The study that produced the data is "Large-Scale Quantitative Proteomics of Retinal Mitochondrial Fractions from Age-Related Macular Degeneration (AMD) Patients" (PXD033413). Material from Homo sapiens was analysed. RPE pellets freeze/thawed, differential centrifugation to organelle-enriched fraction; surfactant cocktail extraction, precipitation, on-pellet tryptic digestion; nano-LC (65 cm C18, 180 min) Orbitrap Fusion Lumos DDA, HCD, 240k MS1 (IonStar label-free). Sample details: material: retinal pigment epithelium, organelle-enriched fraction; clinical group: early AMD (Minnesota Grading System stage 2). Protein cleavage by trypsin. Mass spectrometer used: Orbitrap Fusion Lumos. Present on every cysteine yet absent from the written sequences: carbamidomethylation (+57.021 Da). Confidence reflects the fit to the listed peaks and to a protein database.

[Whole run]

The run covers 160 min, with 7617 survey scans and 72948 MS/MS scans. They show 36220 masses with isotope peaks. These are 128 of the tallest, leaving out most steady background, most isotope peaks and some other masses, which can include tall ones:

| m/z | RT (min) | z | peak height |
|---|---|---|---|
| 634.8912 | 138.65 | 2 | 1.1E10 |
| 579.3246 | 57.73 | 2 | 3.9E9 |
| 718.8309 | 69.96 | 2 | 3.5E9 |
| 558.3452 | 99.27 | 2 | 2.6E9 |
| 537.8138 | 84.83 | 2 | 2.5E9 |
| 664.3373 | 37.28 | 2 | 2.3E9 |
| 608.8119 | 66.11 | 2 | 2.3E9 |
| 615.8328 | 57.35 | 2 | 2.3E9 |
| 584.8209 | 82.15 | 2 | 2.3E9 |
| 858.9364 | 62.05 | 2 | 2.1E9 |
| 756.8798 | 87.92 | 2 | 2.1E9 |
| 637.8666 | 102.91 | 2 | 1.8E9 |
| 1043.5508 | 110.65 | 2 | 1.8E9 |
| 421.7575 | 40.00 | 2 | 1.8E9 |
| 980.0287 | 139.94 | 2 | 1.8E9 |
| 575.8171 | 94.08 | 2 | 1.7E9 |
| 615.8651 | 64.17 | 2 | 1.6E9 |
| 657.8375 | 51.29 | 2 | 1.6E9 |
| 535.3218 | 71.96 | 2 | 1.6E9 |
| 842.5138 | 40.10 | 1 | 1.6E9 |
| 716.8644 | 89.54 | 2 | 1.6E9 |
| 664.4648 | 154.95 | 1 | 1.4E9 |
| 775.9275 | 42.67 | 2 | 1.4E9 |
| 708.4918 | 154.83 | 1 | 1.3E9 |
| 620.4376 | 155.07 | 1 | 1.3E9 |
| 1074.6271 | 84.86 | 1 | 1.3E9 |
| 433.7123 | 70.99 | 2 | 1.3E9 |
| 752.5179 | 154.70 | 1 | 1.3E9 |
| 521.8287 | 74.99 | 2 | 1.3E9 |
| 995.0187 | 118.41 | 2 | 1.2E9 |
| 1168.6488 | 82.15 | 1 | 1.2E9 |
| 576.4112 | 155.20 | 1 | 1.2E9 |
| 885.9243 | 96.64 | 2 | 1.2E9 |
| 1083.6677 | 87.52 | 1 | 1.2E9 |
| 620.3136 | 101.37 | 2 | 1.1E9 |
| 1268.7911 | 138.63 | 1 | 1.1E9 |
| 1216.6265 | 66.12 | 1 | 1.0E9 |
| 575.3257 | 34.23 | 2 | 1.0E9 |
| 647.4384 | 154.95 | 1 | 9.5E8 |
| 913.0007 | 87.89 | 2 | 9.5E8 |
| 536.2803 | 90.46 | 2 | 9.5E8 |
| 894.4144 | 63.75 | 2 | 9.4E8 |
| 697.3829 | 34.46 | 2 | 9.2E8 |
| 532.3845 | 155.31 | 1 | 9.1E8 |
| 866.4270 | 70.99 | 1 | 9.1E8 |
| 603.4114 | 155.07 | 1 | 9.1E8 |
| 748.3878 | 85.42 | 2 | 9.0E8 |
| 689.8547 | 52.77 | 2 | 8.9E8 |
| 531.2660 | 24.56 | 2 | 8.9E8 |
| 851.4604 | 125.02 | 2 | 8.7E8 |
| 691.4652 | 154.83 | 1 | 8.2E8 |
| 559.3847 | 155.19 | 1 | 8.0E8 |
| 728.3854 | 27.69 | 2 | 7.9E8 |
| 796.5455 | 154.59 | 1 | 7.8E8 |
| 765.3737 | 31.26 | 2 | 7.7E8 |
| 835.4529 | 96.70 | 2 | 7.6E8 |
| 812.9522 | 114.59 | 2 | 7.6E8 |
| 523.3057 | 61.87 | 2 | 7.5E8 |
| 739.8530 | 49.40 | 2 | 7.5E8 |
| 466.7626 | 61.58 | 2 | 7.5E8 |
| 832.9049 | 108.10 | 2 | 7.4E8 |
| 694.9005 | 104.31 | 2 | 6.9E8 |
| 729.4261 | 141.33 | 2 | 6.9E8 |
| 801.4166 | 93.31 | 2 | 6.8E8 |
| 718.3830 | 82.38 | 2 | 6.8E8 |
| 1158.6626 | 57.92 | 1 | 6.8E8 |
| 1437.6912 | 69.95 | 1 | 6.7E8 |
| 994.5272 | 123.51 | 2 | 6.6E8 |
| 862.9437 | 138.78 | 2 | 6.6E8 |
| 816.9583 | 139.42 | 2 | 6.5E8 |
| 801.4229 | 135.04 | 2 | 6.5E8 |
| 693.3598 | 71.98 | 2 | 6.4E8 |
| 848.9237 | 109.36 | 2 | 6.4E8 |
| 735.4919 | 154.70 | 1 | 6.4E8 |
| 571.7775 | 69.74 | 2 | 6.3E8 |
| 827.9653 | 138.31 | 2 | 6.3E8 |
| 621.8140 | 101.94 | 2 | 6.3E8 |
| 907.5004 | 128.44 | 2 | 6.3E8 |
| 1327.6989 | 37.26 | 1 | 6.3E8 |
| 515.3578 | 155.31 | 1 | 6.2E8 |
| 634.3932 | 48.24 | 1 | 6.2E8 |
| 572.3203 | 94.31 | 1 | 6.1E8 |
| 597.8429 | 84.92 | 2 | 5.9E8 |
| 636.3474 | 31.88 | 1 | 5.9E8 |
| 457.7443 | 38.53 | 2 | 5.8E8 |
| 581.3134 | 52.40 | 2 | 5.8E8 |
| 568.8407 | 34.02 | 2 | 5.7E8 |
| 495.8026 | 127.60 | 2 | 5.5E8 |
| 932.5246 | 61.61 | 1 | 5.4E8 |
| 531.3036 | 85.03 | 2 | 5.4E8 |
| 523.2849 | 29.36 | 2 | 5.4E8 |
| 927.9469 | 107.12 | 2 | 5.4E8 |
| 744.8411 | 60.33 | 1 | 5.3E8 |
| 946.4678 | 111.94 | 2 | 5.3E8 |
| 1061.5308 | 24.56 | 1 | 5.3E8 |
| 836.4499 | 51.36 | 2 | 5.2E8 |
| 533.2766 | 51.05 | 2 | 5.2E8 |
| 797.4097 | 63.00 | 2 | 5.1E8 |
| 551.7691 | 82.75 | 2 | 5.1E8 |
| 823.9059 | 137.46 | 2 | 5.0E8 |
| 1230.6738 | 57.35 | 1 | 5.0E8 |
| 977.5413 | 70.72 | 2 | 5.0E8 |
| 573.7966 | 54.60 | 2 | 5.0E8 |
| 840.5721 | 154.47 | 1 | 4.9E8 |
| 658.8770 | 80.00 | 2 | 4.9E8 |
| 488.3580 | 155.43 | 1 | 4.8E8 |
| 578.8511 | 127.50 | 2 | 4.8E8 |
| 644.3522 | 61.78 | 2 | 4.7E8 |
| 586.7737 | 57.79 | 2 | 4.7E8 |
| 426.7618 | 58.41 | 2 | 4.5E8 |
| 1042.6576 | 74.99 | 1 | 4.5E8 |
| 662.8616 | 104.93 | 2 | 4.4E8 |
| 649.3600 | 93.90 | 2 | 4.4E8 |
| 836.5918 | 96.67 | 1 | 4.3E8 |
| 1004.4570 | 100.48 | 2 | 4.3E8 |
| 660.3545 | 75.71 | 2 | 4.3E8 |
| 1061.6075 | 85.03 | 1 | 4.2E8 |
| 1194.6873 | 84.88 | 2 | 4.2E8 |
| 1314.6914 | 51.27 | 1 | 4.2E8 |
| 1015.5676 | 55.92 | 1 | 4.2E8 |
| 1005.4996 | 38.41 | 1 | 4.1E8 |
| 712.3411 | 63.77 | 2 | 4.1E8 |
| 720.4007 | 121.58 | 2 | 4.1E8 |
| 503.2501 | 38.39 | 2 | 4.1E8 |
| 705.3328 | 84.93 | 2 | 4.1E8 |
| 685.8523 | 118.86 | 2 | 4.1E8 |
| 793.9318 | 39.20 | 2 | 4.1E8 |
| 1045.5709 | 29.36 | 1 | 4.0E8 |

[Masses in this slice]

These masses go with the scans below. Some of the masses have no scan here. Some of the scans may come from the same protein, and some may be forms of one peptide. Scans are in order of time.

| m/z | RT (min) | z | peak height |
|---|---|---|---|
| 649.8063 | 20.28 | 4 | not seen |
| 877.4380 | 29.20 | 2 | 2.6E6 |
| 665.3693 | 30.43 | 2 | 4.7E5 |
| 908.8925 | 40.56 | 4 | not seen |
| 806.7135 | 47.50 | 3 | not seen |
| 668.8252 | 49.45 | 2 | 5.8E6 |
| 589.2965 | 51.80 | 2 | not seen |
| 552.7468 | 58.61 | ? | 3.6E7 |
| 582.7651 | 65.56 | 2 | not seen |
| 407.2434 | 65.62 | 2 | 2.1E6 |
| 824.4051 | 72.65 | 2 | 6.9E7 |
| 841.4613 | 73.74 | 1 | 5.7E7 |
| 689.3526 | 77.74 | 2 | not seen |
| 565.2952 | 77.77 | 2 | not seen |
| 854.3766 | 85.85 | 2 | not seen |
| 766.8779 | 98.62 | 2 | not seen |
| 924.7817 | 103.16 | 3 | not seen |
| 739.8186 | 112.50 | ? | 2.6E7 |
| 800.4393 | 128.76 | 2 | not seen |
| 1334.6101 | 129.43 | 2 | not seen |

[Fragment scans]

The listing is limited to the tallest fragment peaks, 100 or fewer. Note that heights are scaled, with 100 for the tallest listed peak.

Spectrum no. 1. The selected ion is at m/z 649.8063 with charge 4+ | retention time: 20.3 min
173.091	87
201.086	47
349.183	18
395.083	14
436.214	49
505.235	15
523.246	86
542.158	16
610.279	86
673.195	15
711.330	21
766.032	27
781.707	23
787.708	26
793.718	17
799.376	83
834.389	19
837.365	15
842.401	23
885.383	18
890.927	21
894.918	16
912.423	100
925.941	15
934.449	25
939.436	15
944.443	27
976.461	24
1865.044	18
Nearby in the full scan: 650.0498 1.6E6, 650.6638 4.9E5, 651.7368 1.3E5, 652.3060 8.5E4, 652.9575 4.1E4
Interpreted peaks: 349.183 y3, 436.214 y4, 523.246 y5, 610.279 y6, 711.330 y7, 885.383 y9, 912.423 y18(2+), 976.461 y19(2+), 799.376 y24(3+), 842.401 y25(3+), 201.086 b2, 505.235 y5-H2O, 890.927 b18-H2O(2+), 934.449 b19-H2O(2+), 173.091 a2
Rank 1: AETGNTAKPTRPPSESSSSTSSSSSR (prob. 90%)
From: Neuron navigator 3 (NAV3, Q8IVL0)

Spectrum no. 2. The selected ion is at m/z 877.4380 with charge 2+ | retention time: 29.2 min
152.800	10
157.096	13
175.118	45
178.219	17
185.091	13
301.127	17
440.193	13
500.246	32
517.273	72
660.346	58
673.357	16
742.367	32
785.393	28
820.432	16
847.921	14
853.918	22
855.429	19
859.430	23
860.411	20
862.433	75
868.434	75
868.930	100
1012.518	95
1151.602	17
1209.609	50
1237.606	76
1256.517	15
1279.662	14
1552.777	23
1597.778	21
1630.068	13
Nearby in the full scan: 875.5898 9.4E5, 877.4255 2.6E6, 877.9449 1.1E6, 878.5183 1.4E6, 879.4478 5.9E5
Interpreted peaks: 175.118 y1, 517.273 y5, 673.357 y7, 1012.518 y10, 785.393 y14(2+), 185.091 b2, 742.367 b6, 1237.606 b11, 500.246 y5-NH3, 1151.602 y11-NH3, 1279.662 y12-NH3, 1552.777 y14-NH3, 440.193 b4-H2O, 157.096 a2, 1209.609 a11, 868.434 prec-H2O(2+), 868.930 prec-NH3(2+)
Rank 1: SPSWQRPNQGVPSTGR (prob. 90%)
From: PDZ and LIM domain protein 5 (PDLIM5, Q96HC4)

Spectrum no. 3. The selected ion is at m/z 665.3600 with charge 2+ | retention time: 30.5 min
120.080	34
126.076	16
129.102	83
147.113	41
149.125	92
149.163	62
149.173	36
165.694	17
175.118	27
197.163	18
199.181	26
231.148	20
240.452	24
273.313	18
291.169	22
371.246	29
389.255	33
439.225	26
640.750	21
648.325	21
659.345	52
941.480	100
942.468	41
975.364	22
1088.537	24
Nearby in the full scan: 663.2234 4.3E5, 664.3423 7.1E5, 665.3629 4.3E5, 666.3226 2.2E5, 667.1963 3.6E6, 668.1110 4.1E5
Interpreted peaks: 147.113 y1, 291.169 y3, 659.345 y7, 941.480 y10, 1088.537 y11, 389.255 b3, 129.102 y1-H2O, 371.246 b3-H2O, 120.080 imm(F)
Rank 1: KLFPGQPAAESGK (prob. 90%)
From: Tyrosine-protein phosphatase non-receptor type 13 (PTPN13, Q12923)

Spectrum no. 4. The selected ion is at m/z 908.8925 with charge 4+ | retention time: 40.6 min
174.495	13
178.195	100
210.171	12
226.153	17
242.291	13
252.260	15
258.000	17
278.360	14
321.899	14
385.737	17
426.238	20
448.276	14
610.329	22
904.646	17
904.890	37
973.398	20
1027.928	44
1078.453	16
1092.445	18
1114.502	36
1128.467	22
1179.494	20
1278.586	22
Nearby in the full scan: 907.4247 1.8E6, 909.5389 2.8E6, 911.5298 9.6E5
Interpreted peaks: 610.329 y5, 1114.502 y10, 226.153 b2, 1278.586 b12, 904.890 b17(2+), 1027.928 b19(2+), 1092.445 b20(2+), 904.646 prec-NH3(4+)
Rank 1: KPGISDVTDYSDRGDSDMDEATYSSSQDHQTPK (prob. 60%)
From: Tyrosine-protein phosphatase non-receptor type 13 (PTPN13, Q12923), if the peptide is right

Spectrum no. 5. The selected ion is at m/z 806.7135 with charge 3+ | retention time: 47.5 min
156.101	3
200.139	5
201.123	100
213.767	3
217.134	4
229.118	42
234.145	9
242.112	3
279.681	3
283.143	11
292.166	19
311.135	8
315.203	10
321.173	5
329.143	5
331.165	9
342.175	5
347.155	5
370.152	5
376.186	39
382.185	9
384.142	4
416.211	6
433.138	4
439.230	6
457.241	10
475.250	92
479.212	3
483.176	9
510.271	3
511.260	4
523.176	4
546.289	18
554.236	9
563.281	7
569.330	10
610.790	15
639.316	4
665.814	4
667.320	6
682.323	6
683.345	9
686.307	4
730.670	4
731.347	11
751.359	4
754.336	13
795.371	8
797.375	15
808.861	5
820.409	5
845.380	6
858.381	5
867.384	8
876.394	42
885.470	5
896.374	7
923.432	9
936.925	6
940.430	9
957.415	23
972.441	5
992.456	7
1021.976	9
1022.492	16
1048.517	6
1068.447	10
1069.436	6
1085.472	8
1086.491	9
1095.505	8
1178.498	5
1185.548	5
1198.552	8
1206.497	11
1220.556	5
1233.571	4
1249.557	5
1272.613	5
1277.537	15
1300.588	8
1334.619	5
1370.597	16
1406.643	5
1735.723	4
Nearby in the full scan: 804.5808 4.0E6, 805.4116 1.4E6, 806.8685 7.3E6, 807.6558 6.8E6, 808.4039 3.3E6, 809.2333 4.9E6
Interpreted peaks: 234.145 y2, 321.173 y3, 475.250 y5, 546.289 y6, 683.345 y7, 342.175 y7(2+), 797.375 y9, 957.415 y10, 479.212 y10(2+), 1085.472 y11, 1198.552 y12, 1370.597 y14, 754.336 y15(2+), 876.394 y17(2+), 940.430 y18(2+), 1021.976 y19(2+), 1095.505 y20(2+), 730.670 y20(3+), 229.118 b2, 376.186 b3, 1048.517 b8, 1220.556 b10, 610.790 b10(2+), 667.320 b11(2+), 731.347 b12(2+), 936.925 b16(2+), 972.441 b17(2+), 457.241 y5-H2O, 1068.447 y11-NH3, 867.384 y17-H2O(2+), 1086.491 y20-H2O(2+), 201.123 a2, 242.112 internal PGS, 283.143 internal FY-CO, 292.166 internal YK, 311.135 internal FY, 329.143 internal PGSS, 382.185 internal PFH, 439.230 internal FYK, 554.236 internal PFHGD
Rank 1: DIFYKPFHGDIQCGGHAPGSSK (prob. 99%)
From: Plexin-B2 (PLXNB2, O15031)

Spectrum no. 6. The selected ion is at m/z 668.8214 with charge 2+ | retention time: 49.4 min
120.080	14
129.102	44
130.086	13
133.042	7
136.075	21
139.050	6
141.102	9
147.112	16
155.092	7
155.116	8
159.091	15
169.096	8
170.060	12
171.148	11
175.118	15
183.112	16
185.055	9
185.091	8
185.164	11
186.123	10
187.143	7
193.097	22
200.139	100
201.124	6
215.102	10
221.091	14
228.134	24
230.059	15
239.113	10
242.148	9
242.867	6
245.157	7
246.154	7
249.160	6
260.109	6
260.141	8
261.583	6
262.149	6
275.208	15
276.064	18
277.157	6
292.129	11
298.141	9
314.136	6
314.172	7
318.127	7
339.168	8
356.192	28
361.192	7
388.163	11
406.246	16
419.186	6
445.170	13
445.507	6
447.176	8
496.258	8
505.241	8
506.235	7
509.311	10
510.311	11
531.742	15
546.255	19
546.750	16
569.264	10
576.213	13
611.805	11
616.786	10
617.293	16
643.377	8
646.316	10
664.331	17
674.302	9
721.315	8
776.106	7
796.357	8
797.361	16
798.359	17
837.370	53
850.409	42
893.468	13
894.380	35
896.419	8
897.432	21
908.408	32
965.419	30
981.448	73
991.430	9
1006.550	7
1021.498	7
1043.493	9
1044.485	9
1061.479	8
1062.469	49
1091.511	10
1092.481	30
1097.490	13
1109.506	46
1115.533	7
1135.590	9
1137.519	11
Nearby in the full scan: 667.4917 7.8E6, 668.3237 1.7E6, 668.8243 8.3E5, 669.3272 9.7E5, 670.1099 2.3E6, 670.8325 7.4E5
Interpreted peaks: 147.112 y1, 275.208 y2, 406.246 y3, 664.331 y5, 850.409 y6, 981.448 y7, 1109.506 y8, 611.805 y9(2+), 228.134 b2, 356.192 b3, 129.102 y1-H2O, 130.086 y1-NH3, 646.316 y5-H2O, 1092.481 y8-NH3, 546.255 y8-H2O(2+), 546.750 y8-NH3(2+), 339.168 b3-NH3, 200.139 a2, 445.170 internal WEE, 576.213 internal MWEE, 159.091 imm(W)
Rank 1: NLQMWEEMKK (prob. 99%)
From: Bifunctional glutamate/proline--tRNA ligase (EPRS1, P07814)

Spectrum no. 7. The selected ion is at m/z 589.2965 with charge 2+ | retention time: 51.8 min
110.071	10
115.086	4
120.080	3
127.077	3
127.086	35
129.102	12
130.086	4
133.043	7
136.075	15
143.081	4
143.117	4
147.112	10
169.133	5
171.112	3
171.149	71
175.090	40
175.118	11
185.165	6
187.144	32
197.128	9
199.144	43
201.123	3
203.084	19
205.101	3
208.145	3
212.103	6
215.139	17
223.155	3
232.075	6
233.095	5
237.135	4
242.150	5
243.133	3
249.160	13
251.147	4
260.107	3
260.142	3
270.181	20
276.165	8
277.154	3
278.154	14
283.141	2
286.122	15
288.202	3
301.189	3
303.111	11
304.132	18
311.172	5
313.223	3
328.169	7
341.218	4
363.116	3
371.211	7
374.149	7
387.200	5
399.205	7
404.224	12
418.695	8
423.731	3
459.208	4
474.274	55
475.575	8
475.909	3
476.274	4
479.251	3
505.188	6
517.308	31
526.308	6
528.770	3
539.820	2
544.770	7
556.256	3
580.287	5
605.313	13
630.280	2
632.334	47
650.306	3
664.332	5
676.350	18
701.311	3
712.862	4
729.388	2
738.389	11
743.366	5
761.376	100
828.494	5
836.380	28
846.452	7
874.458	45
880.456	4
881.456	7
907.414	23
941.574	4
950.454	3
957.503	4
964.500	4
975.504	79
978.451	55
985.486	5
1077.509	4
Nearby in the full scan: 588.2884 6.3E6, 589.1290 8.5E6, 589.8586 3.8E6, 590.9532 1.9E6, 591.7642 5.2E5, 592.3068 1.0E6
Interpreted peaks: 175.118 y1, 276.165 y2, 404.224 y3, 517.308 y4, 632.334 y5, 761.376 y6, 874.458 y7, 975.504 y8, 203.084 b2, 304.132 b3, 387.200 y3-NH3, 743.366 y6-H2O, 957.503 y8-H2O, 479.251 y8-H2O(2+), 544.770 y9-H2O(2+), 286.122 b3-H2O, 399.205 b4-H2O, 175.090 a2, 580.287 prec-H2O(2+), 459.208 internal TLED
Rank 1: AMTLEDIQTR (prob. 99%)
From: Tyrosine-protein phosphatase non-receptor type 13 (PTPN13, Q12923)
Likely also present: VVAACAMPVMK, 2+, precursor 588.80. Ions: 147.112 y1, 199.144 b2, 270.181 b3, 278.154 y2, 341.218 b4, 474.274 y4, 605.313 y5, 676.350 y6, 836.380 y7, 907.414 y8, 978.451 y9

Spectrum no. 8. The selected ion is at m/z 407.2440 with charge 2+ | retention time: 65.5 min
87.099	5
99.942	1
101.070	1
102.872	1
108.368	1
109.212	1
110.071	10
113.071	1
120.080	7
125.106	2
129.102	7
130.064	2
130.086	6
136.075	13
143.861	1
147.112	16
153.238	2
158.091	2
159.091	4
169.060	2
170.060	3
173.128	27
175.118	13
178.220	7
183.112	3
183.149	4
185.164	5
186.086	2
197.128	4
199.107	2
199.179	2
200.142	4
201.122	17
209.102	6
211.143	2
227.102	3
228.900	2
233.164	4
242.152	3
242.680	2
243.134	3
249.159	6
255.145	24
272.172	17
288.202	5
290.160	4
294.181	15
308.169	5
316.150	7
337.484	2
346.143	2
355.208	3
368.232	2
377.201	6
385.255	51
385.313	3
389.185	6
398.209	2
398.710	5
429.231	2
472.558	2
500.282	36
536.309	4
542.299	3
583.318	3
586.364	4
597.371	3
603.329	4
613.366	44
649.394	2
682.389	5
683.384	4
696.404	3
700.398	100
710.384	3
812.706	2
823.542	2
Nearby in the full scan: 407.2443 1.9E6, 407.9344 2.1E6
Interpreted peaks: 175.118 y1, 272.172 y2, 385.255 y3, 500.282 y4, 613.366 y5, 700.398 y6, 201.122 b2, 429.231 b4, 158.091 y1-NH3, 255.145 y2-NH3, 368.232 y3-NH3, 682.389 y6-H2O, 183.112 b2-H2O, 173.128 a2, 183.149 internal LP-CO, 211.143 internal LP, 316.150 internal SLD
Rank 1: ISLDLPR (prob. 98%)
From: Tyrosine-protein phosphatase non-receptor type 13 (PTPN13, Q12923) (or a close relative)

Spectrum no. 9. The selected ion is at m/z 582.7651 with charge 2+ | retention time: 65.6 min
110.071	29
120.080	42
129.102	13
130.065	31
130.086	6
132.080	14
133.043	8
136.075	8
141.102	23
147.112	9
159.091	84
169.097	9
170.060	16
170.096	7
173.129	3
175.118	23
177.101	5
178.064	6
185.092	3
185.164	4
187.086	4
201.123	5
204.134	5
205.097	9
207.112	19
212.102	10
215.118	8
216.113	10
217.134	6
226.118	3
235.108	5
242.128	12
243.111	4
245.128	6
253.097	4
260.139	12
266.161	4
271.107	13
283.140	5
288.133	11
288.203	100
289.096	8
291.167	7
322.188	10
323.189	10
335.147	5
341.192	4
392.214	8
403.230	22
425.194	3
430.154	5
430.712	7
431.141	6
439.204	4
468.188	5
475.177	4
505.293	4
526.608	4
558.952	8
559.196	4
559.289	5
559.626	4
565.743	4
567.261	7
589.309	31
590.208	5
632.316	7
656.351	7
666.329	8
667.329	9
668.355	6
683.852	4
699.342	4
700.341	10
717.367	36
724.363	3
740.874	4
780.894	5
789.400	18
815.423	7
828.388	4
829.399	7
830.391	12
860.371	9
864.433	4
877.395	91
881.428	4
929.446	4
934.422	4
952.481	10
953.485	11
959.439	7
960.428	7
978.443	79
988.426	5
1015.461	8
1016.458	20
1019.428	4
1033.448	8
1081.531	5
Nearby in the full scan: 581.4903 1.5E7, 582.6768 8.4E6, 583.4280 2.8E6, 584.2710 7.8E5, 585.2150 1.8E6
Interpreted peaks: 175.118 y1, 288.203 y2, 403.230 y3, 589.309 y4, 717.367 y5, 877.395 y6, 439.204 y6(2+), 978.443 y7, 288.133 b2, 700.341 y5-NH3, 860.371 y6-NH3, 960.428 y7-H2O, 430.154 b3-H2O, 559.196 b4-NH3, 260.139 a2, 289.096 internal CQ, 475.177 internal CQW, 133.043 imm(C(cam)), 159.091 imm(W)
Rank 1: WTCQWDLR (prob. 99%)
From: Plexin-B2 (PLXNB2, O15031)

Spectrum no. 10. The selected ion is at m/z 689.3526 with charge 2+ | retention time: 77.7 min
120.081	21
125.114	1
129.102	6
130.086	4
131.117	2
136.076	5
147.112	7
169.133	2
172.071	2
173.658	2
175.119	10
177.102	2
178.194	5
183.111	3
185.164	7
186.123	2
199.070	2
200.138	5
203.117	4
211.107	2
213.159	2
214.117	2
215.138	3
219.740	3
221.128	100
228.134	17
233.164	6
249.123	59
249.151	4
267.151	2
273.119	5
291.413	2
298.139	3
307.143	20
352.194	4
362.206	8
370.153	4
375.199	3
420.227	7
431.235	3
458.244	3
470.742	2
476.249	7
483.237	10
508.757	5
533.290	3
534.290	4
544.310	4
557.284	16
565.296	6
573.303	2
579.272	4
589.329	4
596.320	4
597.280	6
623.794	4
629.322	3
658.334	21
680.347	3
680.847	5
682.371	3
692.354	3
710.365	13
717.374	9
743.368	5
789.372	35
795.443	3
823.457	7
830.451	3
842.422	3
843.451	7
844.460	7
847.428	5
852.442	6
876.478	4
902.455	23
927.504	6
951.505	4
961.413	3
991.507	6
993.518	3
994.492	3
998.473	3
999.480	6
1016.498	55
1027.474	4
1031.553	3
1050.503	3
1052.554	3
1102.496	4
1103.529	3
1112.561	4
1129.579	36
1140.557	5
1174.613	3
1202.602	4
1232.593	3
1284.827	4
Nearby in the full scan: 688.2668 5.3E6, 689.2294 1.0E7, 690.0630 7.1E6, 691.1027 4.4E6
Interpreted peaks: 147.112 y1, 307.143 y2, 420.227 y3, 557.284 y4, 658.334 y5, 789.372 y6, 902.455 y7, 1016.498 y8, 508.757 y8(2+), 1129.579 y9, 565.296 y9(2+), 249.123 b2, 362.206 b3, 476.249 b4, 589.329 b5, 129.102 y1-H2O, 130.086 y1-NH3, 999.480 y8-NH3, 1112.561 y9-NH3, 458.244 b4-H2O, 470.742 b8-H2O(2+), 221.128 a2, 680.347 prec-H2O(2+), 200.138 internal IN-CO, 228.134 internal IN, 352.194 internal THI, 370.153 internal MTH, 375.199 internal FIN, 483.237 internal LMTH, 120.081 imm(F)
Rank 1: TFINLMTHICK (prob. 99%)
From: V-type proton ATPase subunit H (ATP6V1H, Q9UI12)

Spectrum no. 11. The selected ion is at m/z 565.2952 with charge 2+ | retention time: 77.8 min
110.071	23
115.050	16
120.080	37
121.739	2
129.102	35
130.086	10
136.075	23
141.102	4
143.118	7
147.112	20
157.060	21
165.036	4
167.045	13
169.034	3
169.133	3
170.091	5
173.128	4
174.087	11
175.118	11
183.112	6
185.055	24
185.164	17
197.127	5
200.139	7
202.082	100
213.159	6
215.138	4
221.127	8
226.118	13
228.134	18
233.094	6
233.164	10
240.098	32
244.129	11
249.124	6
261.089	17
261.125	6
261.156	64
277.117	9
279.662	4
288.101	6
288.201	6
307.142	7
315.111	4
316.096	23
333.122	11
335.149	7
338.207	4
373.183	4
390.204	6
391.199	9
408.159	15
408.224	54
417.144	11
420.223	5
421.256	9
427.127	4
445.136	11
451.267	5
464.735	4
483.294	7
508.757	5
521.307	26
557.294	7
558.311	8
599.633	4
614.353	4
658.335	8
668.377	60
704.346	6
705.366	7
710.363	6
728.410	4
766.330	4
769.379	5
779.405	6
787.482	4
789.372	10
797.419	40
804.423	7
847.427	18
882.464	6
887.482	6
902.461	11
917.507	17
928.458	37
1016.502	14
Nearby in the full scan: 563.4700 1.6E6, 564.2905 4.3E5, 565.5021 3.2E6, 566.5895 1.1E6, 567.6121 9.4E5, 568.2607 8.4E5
Compared with scan 10, the neutral mass is about 248.11 Da lighter. Recurring here: scan 10's y2, y3, y4, y5, y6, y7, y8 and y8(2+). Moved by the same mass: that scan's b4 to 228.134 (b2 here).
Interpreted peaks: 147.112 y1, 307.142 y2, 420.223 y3, 557.294 y4, 658.335 y5, 789.372 y6, 902.461 y7, 1016.502 y8, 508.757 y8(2+), 228.134 b2, 710.363 b6, 129.102 y1-H2O, 130.086 y1-NH3, 200.139 a2, 110.071 imm(H)
Rank 1: INLMTHICK (prob. 90%)
From: V-type proton ATPase subunit H (ATP6V1H, Q9UI12)

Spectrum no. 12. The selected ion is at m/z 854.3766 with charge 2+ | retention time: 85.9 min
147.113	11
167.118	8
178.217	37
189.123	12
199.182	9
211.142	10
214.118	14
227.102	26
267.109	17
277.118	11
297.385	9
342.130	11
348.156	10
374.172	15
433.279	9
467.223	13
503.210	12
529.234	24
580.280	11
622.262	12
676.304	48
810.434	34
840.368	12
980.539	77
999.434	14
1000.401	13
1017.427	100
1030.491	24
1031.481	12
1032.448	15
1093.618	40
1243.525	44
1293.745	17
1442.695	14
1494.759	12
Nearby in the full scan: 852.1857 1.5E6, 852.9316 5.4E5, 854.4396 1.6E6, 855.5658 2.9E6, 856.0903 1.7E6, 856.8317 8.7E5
Interpreted peaks: 189.123 y2, 1032.448 y9, 529.234 b4, 676.304 b5, 1017.427 b8, 1243.525 b10, 622.262 b10(2+), 1000.401 b8-NH3, 342.130 internal PED, 348.156 internal FEA, 374.172 internal EFP, 503.210 internal EFPE
Rank 1: ERNEFPEDPEFEAV (prob. 90%)
From: Phosphatidylinositol 4-kinase type 2-alpha (PI4K2A, Q9BTU6)

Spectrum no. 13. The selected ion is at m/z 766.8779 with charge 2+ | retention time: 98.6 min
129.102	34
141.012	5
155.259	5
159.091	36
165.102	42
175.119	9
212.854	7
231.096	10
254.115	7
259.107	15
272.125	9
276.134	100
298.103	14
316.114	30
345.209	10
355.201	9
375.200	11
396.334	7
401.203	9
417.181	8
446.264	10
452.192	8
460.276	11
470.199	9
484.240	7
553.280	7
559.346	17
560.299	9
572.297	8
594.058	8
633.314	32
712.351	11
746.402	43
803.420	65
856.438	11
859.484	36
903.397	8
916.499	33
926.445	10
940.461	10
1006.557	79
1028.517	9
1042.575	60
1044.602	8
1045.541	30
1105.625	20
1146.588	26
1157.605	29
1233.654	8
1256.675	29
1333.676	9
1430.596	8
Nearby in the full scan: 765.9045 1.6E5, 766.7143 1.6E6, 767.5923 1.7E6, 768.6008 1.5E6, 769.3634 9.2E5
Interpreted peaks: 175.119 y1, 633.314 y6, 746.402 y7, 803.420 y8, 916.499 y9, 1045.541 y10, 1146.588 y11, 1028.517 y10-NH3, 470.199 b4-H2O, 401.203 internal TELG, 159.091 imm(W)
Rank 1: EAWTELGLGMAQAR (prob. 99%)
From: Sphingomyelin phosphodiesterase 2 (SMPD2, O60906)
Likely also present: FQVDPSGEIVELAK, 2+, precursor 766.40. Ions: 276.134 b2, 375.200 b3, 460.276 y4, 559.346 y5, 1042.575 y10, 1157.605 y11, 1256.675 y12

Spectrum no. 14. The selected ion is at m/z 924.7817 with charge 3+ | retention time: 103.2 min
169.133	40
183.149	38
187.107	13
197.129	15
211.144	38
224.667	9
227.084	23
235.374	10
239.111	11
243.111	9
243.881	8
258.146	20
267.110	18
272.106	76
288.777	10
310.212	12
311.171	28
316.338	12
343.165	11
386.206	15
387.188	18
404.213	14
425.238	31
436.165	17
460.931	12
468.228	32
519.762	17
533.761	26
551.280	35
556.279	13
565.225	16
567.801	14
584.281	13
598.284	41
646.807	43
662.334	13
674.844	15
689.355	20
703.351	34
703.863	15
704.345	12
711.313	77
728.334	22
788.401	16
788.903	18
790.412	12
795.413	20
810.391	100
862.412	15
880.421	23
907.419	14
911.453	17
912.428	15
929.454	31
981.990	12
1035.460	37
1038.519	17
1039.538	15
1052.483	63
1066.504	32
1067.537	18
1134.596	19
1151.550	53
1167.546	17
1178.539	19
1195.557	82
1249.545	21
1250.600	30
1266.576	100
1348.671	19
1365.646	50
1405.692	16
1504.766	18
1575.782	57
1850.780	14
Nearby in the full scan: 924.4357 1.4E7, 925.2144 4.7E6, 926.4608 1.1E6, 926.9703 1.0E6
Interpreted peaks: none made
Rank 1: no confident match

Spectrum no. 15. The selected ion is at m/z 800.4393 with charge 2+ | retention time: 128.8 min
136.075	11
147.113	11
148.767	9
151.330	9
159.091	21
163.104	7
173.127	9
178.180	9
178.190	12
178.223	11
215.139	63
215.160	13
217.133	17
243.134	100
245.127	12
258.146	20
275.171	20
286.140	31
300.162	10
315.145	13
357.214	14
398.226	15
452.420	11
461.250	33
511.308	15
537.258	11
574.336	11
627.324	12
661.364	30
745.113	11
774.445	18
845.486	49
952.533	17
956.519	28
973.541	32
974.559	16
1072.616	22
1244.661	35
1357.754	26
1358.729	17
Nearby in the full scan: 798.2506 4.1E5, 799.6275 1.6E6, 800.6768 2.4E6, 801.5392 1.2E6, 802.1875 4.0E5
Interpreted peaks: 147.113 y1, 275.171 y2, 461.250 y3, 574.336 y4, 661.364 y5, 774.445 y6, 845.486 y7, 973.541 y8, 1072.616 y9, 1244.661 y11, 1357.754 y12, 243.134 b2, 627.324 b6, 258.146 y2-NH3, 956.519 y8-NH3, 215.139 a2, 286.140 internal LGD, 315.145 internal WQ, 159.091 imm(W)
Rank 1: LELGDVQALSLWQK (prob. 99%)
From: Probable arginine--tRNA ligase, mitochondrial (RARS2, Q5T160)

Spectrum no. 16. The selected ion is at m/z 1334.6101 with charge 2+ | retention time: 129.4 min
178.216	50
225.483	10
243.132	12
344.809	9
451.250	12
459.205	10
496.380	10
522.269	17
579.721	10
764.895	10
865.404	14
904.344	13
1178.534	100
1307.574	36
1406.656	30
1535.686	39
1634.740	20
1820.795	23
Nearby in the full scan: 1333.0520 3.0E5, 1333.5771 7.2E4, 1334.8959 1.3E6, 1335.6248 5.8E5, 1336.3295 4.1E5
Interpreted peaks: 522.269 y4, 865.404 y7, 1178.534 y10, 1307.574 y11, 1406.656 y12, 1535.686 y13, 1634.740 y14, 1820.795 y16, 243.132 b2, 459.205 internal ETLD
Rank 1: LEETLDFGEVEVEPSEVEDFEAR (prob. 90%)
From: E3 ubiquitin-protein ligase AMFR (AMFR, Q9UKV5)

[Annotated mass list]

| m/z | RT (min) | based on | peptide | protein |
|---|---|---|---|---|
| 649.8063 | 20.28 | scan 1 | AETGNTAKPTRPPSESSSSTSSSSSR | NAV3 |
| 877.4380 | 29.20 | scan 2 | SPSWQRPNQGVPSTGR | PDLIM5 |
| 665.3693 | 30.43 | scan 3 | KLFPGQPAAESGK | PTPN13 |
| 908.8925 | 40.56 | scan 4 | KPGISDVTDYSDRGDSDMDEATYSSSQDHQTPK (uncertain) | PTPN13, if the peptide is right |
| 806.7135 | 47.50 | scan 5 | DIFYKPFHGDIQCGGHAPGSSK | PLXNB2 |
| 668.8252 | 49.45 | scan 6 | NLQMWEEMKK | EPRS1 |
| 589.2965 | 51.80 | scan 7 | AMTLEDIQTR | PTPN13 |
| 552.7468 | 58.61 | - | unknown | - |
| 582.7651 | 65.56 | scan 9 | WTCQWDLR | PLXNB2 |
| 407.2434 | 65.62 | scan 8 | ISLDLPR | PTPN13 (or a close relative) |
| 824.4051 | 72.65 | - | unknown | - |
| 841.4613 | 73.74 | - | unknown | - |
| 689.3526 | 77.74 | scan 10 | TFINLMTHICK | ATP6V1H |
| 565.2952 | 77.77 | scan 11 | INLMTHICK | ATP6V1H |
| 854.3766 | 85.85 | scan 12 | ERNEFPEDPEFEAV | PI4K2A |
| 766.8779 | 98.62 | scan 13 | EAWTELGLGMAQAR | SMPD2 |
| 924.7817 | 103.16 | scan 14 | unknown | - |
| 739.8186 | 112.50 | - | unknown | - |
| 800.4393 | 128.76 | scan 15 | LELGDVQALSLWQK | RARS2 |
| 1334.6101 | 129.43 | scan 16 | LEETLDFGEVEVEPSEVEDFEAR | AMFR |

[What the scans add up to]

- Scans 3, 7 and 8: 3 peptides of Tyrosine-protein phosphatase non-receptor type 13 (PTPN13, Q12923). These scans cover residues 552-558, 1535-1547 and 2354-2363 of its 2485 residues. 1 of the peptides could also come from a close relative. Scan 4 may belong here too.
- Scans 5 and 9: 2 peptides of Plexin-B2 (PLXNB2, O15031). These scans cover residues 339-360 and 635-642 of its 1838 residues.
- Scans 10 and 11: 2 peptides of V-type proton ATPase subunit H (ATP6V1H, Q9UI12). These scans cover residues 76-86 of its 483 residues.